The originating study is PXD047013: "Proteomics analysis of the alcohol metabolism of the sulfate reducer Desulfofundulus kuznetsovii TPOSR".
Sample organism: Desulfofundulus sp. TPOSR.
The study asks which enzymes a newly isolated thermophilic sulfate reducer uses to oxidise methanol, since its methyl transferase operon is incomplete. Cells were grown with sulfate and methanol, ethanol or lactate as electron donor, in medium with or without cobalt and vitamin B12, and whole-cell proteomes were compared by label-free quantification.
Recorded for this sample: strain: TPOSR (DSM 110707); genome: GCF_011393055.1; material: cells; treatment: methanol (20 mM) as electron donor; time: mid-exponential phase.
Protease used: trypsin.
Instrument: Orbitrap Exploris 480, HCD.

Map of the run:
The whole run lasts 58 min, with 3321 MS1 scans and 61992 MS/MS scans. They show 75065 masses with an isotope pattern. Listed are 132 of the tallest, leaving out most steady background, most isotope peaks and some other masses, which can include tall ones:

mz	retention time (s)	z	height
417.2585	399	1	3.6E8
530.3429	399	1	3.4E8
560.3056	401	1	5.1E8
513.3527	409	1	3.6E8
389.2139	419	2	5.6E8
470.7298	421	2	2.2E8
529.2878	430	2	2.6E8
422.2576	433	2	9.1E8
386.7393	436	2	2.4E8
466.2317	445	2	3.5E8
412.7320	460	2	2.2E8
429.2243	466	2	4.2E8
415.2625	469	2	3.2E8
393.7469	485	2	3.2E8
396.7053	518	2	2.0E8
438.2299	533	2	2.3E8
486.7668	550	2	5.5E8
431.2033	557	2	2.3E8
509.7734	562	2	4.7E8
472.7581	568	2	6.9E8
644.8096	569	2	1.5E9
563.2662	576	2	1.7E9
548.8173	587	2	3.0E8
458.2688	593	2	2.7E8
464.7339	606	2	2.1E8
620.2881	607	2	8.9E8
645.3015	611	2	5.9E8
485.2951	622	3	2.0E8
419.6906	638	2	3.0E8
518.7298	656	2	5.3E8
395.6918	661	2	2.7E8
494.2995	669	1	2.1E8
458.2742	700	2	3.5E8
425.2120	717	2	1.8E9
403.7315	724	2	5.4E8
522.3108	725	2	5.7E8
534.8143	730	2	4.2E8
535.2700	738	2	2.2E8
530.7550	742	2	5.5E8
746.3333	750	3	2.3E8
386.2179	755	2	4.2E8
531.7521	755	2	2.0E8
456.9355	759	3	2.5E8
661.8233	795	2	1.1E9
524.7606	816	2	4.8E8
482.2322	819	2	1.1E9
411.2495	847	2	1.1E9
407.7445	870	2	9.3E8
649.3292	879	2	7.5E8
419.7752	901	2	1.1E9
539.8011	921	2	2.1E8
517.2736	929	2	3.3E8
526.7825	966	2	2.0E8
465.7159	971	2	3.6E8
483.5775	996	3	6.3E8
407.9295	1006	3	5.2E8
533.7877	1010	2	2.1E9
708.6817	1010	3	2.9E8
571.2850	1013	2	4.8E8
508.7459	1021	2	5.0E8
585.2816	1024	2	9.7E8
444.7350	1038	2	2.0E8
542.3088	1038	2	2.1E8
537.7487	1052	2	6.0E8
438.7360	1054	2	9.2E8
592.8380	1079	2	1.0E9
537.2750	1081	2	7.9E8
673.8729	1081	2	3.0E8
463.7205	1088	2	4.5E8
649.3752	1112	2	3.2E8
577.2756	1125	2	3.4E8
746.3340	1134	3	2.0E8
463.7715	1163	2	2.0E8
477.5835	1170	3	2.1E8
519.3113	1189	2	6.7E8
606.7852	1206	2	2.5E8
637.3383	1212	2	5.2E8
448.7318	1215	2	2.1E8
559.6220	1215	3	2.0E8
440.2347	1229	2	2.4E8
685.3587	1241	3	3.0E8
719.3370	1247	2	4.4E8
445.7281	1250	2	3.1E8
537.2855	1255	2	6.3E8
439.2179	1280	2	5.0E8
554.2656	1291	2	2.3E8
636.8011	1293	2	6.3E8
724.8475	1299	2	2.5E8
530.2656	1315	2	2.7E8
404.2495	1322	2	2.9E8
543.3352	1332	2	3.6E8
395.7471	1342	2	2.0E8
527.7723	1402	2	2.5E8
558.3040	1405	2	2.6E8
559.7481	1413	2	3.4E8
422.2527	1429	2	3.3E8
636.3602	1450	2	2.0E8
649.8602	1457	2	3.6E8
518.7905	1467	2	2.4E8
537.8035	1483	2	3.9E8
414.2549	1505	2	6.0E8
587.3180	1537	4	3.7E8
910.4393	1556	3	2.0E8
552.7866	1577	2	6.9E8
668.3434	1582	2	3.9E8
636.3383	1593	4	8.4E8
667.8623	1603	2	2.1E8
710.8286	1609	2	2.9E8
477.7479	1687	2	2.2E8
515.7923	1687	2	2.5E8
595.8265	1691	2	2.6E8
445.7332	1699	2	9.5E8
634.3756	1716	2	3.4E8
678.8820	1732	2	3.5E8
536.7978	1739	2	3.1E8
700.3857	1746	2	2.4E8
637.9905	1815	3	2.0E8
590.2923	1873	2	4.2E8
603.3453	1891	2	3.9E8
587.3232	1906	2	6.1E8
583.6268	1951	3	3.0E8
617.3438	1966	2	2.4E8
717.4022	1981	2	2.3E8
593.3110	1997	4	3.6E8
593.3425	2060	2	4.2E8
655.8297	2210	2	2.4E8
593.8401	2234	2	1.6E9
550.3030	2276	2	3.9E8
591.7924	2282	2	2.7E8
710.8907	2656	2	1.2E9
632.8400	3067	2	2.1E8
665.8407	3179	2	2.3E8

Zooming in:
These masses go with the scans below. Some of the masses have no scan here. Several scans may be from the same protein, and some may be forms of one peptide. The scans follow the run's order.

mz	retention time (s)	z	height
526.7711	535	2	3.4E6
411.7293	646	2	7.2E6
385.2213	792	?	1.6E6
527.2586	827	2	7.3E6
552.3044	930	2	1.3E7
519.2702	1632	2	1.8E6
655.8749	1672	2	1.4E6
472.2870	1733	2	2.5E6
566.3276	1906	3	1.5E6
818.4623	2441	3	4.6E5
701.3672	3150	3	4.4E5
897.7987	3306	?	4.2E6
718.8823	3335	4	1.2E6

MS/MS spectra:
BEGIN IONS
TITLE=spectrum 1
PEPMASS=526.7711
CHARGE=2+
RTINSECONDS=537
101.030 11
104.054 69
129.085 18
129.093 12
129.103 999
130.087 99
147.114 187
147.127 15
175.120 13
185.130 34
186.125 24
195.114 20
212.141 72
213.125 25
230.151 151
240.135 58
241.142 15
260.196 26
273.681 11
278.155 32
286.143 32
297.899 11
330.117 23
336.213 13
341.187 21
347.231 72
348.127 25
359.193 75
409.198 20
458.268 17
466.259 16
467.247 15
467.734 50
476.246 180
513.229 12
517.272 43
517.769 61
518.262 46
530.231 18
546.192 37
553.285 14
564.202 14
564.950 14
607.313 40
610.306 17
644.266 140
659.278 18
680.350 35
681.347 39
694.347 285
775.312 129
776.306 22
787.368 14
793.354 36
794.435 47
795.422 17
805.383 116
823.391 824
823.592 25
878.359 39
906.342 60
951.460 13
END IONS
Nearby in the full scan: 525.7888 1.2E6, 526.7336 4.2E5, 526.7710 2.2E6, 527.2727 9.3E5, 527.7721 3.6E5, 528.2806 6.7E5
Best hit: TKESMESIK
Confidence: 99%
Interpreted peaks: 104.054 [Imm-M]; 129.103 [y1-H2O]; 130.087 [y1-NH3]; 147.114 [y1]; 212.141 [b2-H2O]; 213.125 [b2-NH3]; 230.151 [b2]; 260.196 [y2]; 341.187 [b3-H2O]; 347.231 [y3]; 348.127 [internal-ESM]; 359.193 [b3]; 458.268 [y4-H2O]; 467.734 [y8-NH3++]; 476.246 [y8++]; 517.769 [parent-H2O++]; 518.262 [parent-NH3++]; 607.313 [y5]; 694.347 [y6]; 805.383 [y7-H2O]; 823.391 [y7]

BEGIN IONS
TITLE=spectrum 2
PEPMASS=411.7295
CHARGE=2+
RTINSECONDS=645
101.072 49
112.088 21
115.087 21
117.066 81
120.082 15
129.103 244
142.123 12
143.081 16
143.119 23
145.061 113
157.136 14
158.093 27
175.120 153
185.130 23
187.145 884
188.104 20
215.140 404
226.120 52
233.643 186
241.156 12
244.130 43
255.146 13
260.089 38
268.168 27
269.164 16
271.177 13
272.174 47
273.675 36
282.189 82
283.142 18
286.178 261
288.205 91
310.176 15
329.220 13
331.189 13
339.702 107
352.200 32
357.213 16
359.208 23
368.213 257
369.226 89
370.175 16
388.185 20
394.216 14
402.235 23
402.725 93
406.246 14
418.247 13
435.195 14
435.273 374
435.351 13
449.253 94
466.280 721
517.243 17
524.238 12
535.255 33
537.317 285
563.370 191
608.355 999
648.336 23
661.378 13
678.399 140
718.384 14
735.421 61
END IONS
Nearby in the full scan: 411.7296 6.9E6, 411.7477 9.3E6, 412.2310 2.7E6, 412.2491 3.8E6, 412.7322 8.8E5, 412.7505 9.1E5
Best hit: SGDKFLR
Confidence: 99%
Interpreted peaks: 112.088 [Imm-R-NH3]; 117.066 [a2]; 120.082 [Imm-F]; 145.061 [b2]; 158.093 [y1-NH3]; 175.120 [y1]; 260.089 [b3]; 271.177 [y2-NH3]; 273.675 [y4-NH3++]; 282.189 [y4++]; 288.205 [y2]; 331.189 [y5-NH3++]; 339.702 [y5++]; 359.208 [y6-H2O++]; 368.213 [y6++]; 370.175 [b4-H2O]; 388.185 [b4]; 402.725 [parent-H2O++]; 418.247 [y3-NH3]; 435.273 [y3]; 517.243 [b5-H2O]; 535.255 [b5]; 563.370 [y4]; 648.336 [b6]; 661.378 [y5-NH3]; 678.399 [y5]; 735.421 [y6]

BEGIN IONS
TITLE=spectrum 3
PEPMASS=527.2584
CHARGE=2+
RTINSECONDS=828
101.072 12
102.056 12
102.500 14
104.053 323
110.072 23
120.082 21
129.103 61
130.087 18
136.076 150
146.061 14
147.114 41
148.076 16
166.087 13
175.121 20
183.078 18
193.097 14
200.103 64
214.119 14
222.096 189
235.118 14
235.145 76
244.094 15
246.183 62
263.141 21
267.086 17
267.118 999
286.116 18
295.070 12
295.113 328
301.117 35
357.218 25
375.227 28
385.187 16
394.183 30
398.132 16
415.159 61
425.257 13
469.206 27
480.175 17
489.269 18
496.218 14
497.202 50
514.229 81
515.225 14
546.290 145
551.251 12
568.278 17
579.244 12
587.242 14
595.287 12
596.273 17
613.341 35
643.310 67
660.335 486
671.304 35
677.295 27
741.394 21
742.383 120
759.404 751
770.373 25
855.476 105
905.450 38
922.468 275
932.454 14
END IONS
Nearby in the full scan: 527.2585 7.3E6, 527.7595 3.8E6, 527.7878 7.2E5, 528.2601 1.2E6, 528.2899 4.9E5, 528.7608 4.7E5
Best hit: MYVNGNEVK
Confidence: 99%
Interpreted peaks: 102.056 [Imm-E]; 104.053 [Imm-M]; 129.103 [y1-H2O]; 130.087 [y1-NH3]; 136.076 [Imm-Y]; 147.114 [y1]; 214.119 [internal-VN]; 235.145 [internal-YV-CO]; 244.094 [internal-NE]; 246.183 [y2]; 263.141 [internal-YV]; 267.118 [a2]; 286.116 [internal-NGN]; 295.113 [b2]; 301.117 [internal-GNE]; 357.218 [y3-H2O]; 375.227 [y3]; 385.187 [internal-VNGN]; 394.183 [b3]; 415.159 [internal-NGNE]; 489.269 [y4]; 546.290 [y5]; 643.310 [y6-NH3]; 660.335 [y6]; 741.394 [y7-H2O]; 742.383 [y7-NH3]; 759.404 [y7]; 905.450 [y8-NH3]; 922.468 [y8]

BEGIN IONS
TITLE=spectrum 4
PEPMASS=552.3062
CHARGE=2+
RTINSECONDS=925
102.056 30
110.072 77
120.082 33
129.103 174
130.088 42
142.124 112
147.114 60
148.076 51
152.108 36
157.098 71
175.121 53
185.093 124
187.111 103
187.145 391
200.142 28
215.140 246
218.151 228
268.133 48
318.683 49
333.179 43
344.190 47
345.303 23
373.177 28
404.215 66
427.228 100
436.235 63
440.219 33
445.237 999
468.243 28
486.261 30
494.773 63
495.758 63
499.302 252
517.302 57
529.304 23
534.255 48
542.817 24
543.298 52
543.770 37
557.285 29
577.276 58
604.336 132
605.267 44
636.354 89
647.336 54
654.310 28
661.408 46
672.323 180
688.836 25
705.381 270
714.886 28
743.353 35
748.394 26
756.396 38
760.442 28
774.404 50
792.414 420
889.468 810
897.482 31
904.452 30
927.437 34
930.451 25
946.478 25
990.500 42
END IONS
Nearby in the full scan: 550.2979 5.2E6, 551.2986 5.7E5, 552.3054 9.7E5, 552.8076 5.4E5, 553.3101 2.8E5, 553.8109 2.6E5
Best hit: ITPSTSLADAK
Confidence: 99%
Interpreted peaks: 129.103 [y1-H2O]; 130.088 [y1-NH3]; 147.114 [y1]; 157.098 [internal-PS-CO]; 185.093 [internal-PS]; 187.145 [a2]; 200.142 [y2-H2O]; 215.140 [b2]; 218.151 [y2]; 333.179 [y3]; 344.190 [y7-H2O++]; 373.177 [internal-PSTS]; 404.215 [y4]; 436.235 [y9-H2O++]; 445.237 [y9++]; 486.261 [internal-PSTSL]; 495.758 [y10++]; 517.302 [y5]; 543.298 [parent-H2O++]; 604.336 [y6]; 705.381 [y7]; 774.404 [y8-H2O]; 792.414 [y8]; 889.468 [y9]

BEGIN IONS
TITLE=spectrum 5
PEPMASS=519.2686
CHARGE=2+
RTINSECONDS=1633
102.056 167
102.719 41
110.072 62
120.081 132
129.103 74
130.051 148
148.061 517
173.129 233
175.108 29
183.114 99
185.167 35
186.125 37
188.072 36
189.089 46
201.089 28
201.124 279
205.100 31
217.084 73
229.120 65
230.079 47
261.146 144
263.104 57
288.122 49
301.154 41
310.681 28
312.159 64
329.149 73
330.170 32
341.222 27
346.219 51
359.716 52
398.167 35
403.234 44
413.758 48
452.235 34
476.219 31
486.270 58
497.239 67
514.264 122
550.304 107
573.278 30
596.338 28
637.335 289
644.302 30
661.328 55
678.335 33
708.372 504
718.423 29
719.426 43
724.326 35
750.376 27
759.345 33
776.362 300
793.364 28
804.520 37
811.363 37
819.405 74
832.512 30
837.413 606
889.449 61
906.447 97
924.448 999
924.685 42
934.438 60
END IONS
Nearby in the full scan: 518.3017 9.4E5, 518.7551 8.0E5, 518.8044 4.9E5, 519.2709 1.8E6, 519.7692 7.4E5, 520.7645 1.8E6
Best hit: ISEASFRDL
Confidence: 99%
Interpreted peaks: 102.056 [Imm-E]; 120.081 [Imm-F]; 173.129 [a2]; 183.114 [b2-H2O]; 189.089 [internal-SE-CO]; 201.089 [internal-EA]; 201.124 [b2]; 217.084 [internal-SE]; 229.120 [y2-H2O]; 288.122 [internal-SEA]; 312.159 [b3-H2O]; 330.170 [b3]; 403.234 [y3]; 550.304 [y4]; 637.335 [y5]; 708.372 [y6]; 819.405 [y7-H2O]; 837.413 [y7]; 906.447 [b8]; 924.448 [y8]

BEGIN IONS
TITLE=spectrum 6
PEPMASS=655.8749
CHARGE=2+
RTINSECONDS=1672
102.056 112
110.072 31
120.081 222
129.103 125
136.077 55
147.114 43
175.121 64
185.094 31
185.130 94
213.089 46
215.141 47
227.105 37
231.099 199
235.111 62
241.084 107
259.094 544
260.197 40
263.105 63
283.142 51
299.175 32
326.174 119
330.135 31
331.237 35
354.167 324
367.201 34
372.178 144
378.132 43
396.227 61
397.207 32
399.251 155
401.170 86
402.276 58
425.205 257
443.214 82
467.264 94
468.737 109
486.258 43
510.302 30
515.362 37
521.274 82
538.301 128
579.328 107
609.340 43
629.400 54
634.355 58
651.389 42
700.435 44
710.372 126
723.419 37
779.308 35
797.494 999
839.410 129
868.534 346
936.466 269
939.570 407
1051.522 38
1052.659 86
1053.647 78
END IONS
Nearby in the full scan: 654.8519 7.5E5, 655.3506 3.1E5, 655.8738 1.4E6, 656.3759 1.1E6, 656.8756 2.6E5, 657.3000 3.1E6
Best hit: EEIAAPANLAALK
Confidence: 99%
Interpreted peaks: 102.056 [a1]; 129.103 [y1-H2O]; 147.114 [y1]; 185.130 [internal-IA]; 231.099 [a2]; 241.084 [b2-H2O]; 259.094 [b2]; 260.197 [y2]; 283.142 [internal-PAN]; 299.175 [internal-ANL]; 331.237 [y3]; 354.167 [b3-H2O]; 372.178 [b3]; 396.227 [internal-PANL]; 399.251 [y8++]; 402.276 [y4]; 425.205 [b4-H2O]; 443.214 [b4]; 467.264 [internal-PANLA]; 515.362 [y5]; 538.301 [internal-PANLAA]; 629.400 [y6]; 700.435 [y7]; 797.494 [y8]; 868.534 [y9]; 939.570 [y10]; 1052.659 [y11]

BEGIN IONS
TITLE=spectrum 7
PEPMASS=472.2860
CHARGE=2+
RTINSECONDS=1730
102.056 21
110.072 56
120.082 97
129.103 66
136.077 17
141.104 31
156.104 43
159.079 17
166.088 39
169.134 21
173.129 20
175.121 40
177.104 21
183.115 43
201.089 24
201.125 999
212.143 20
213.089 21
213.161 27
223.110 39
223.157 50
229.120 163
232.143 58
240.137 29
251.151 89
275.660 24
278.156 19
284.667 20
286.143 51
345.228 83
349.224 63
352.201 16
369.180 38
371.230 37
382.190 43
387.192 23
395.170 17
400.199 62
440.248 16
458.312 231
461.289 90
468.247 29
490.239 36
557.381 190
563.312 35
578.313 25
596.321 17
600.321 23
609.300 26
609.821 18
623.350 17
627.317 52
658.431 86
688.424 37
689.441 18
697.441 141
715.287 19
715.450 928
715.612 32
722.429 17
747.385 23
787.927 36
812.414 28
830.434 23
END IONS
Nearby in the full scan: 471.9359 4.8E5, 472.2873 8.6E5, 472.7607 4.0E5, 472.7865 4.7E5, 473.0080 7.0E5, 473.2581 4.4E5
Best hit: DIGTVLIGR
Confidence: 99%
Interpreted peaks: 159.079 [internal-GT]; 175.121 [y1]; 201.125 [a2]; 213.161 [internal-VL]; 229.120 [b2]; 232.143 [y2]; 286.143 [b3]; 345.228 [y3]; 349.224 [y7-H2O++]; 369.180 [b4-H2O]; 371.230 [internal-IGTV]; 387.192 [b4]; 458.312 [y4]; 468.247 [b5-H2O]; 557.381 [y5]; 658.431 [y6]; 697.441 [y7-H2O]; 715.450 [y7]

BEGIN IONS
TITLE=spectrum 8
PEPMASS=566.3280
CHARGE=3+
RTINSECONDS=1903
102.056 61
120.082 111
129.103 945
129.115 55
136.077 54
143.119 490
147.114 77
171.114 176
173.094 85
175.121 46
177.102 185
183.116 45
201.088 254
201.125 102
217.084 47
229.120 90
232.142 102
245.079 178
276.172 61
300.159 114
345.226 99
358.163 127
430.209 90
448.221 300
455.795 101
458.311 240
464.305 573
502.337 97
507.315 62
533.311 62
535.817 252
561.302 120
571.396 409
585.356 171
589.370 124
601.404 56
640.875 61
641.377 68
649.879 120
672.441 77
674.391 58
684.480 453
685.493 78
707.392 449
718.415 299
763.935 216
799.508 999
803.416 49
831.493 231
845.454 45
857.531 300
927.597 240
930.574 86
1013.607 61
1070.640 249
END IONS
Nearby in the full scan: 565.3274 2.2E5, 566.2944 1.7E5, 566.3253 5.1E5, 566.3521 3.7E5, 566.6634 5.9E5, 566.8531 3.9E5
Best hit: GLIDEVGGVGQAVNKLK
Confidence: 99%
Interpreted peaks: 102.056 [Imm-E]; 129.103 [y1-H2O]; 143.119 [a2]; 147.114 [y1]; 171.114 [b2]; 358.163 [internal-IDE]; 502.337 [y4]; 507.315 [y10++]; 535.817 [y11++]; 585.356 [y12++]; 601.404 [y5]; 640.875 [y13-H2O++]; 641.377 [y13-NH3++]; 649.879 [y13++]; 672.441 [y6]; 707.392 [y14++]; 763.935 [y15++]; 857.531 [y8]; 1013.607 [y10]; 1070.640 [y11]

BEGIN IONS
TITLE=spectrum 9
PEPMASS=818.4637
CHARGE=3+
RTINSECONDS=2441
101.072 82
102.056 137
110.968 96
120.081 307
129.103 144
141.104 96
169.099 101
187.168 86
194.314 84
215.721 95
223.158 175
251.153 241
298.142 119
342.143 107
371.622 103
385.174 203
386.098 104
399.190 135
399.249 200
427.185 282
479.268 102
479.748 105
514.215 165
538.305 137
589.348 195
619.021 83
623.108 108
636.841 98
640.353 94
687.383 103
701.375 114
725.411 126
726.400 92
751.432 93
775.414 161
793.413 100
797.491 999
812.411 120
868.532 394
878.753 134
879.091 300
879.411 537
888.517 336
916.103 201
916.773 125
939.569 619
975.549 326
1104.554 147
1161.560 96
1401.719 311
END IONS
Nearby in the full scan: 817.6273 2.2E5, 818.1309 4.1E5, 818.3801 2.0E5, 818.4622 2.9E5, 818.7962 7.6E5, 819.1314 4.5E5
Relative to scan 6, the neutral mass is about 1142.63 Da heavier. Shared peaks include scan 6's y8, y8++, y9 and y10. Shifted by that mass: scan 6's b2 to 1401.719 (b13 here).
Best hit: HIPGAIWISPAEEIAAPANLAALK
Confidence: 90%
Interpreted peaks: 102.056 [Imm-E]; 129.103 [y1-H2O]; 141.104 [internal-PA-CO]; 169.099 [internal-PA]; 223.158 [a2]; 251.153 [b2]; 298.142 [internal-PAE]; 385.174 [internal-SPAE]; 399.249 [y8++]; 427.185 [internal-PAEE]; 479.268 [b9-H2O++]; 589.348 [b6]; 636.841 [b12++]; 701.375 [b13++]; 775.414 [b7]; 793.413 [b15++]; 797.491 [y8]; 868.532 [y9]; 888.517 [b8]; 939.569 [y10]; 975.549 [b9]; 1401.719 [b13]

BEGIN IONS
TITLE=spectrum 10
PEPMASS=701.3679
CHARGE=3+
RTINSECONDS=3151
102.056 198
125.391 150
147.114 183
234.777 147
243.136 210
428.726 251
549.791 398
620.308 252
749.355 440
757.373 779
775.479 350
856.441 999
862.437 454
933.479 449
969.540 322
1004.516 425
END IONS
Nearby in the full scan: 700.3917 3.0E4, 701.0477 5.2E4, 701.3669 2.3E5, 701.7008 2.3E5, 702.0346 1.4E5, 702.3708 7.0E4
Best hit: DAKDVDLVIEAAIENMEVK
Confidence: 99%
Interpreted peaks: 102.056 [Imm-E]; 147.114 [y1]; 243.136 [internal-IE]; 428.726 [b8++]; 549.791 [b10++]; 620.308 [y5]; 749.355 [y6]; 757.373 [b7]; 856.441 [b8]; 862.437 [y7]; 933.479 [y8]; 969.540 [b9]; 1004.516 [y9]

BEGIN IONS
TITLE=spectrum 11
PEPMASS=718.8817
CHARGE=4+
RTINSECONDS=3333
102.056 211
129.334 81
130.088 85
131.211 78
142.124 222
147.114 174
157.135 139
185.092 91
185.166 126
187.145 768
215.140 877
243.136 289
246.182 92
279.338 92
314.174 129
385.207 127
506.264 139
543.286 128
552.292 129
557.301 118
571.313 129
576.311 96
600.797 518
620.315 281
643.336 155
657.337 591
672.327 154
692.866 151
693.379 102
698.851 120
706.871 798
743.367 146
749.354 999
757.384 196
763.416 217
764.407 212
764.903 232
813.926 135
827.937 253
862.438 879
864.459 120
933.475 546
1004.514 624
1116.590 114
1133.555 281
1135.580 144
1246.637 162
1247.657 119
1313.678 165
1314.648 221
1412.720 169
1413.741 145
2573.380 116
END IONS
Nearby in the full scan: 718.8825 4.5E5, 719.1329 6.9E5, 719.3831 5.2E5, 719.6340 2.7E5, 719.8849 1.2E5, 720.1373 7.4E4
Against scan 10, the neutral mass is about 770.42 Da heavier. Shared peaks include scan 10's y1, y5, y6, y7, y8 and y9. Moved by the same mass, divided by the ion's charge: scan 10's b8++ to 813.926 (b16++ here).
Best hit: ITPSTSLADAKDVDLVIEAAIENMEVK
Confidence: 99%
Interpreted peaks: 102.056 [Imm-E]; 130.088 [y1-NH3]; 147.114 [y1]; 185.092 [internal-PS]; 187.145 [a2]; 215.140 [b2]; 243.136 [internal-IE]; 246.182 [y2]; 314.174 [internal-IEA]; 385.207 [internal-IEAA]; 506.264 [y4]; 620.315 [y5]; 698.851 [b14-H2O++]; 749.354 [y6]; 764.407 [b15++]; 764.903 [b15++ iso1]; 813.926 [b16++]; 827.937 [y15-H2O++]; 862.438 [y7]; 933.475 [y8]; 1004.514 [y9]; 1133.555 [y10]; 1246.637 [y11]

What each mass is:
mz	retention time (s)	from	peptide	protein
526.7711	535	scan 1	TKESMESIK	ATP-dependent protease ClpP, protease subunit (A0A1M6B716)
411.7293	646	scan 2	SGDKFLR	Rhodanese-related sulfurtransferase (A0A1M6AJZ1)
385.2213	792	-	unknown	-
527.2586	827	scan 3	MYVNGNEVK	Rhodanese-related sulfurtransferase (A0A1M6AJZ1)
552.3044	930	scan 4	ITPSTSLADAK	3-hydroxybutyryl-CoA dehydrogenase (A0A1M6KEN2)
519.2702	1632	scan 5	ISEASFRDL	ATP-dependent protease ClpP, protease subunit (A0A1M6B716)
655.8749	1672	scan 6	EEIAAPANLAALK	Rhodanese-related sulfurtransferase (A0A1M6AJZ1)
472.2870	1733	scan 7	DIGTVLIGR	ATP-dependent protease ClpP, protease subunit (A0A1M6B716)
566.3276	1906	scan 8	GLIDEVGGVGQAVNKLK	ATP-dependent protease ClpP, protease subunit (A0A1M6B716)
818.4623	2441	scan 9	HIPGAIWISPAEEIAAPANLAALK	Rhodanese-related sulfurtransferase (A0A1M6AJZ1)
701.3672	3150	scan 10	DAKDVDLVIEAAIENMEVK	3-hydroxybutyryl-CoA dehydrogenase (A0A1M6KEN2)
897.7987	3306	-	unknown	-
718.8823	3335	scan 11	ITPSTSLADAKDVDLVIEAAIENMEVK	3-hydroxybutyryl-CoA dehydrogenase (A0A1M6KEN2)

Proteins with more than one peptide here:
- Scans 1, 5, 7 and 8: 4 peptides of ATP-dependent protease ClpP, protease subunit (SAMN02745219_00330, A0A1M6B716, Desulfofundulus thermosubterraneus). These scans cover residues 50-58, 211-219, 229-237 and 243-259 of its 274 residues.
- Scans 2, 3, 6 and 9: 4 peptides of Rhodanese-related sulfurtransferase (SAMN02745219_00175, A0A1M6AJZ1, Desulfofundulus thermosubterraneus). These scans cover residues 30-38, 80-86 and 152-175 of its 254 residues.
- Scans 4, 10 and 11: 3 peptides of 3-hydroxybutyryl-CoA dehydrogenase (SAMN02745219_02856, A0A1M6KEN2, Desulfofundulus thermosubterraneus). These scans cover residues 71-97 of its 284 residues.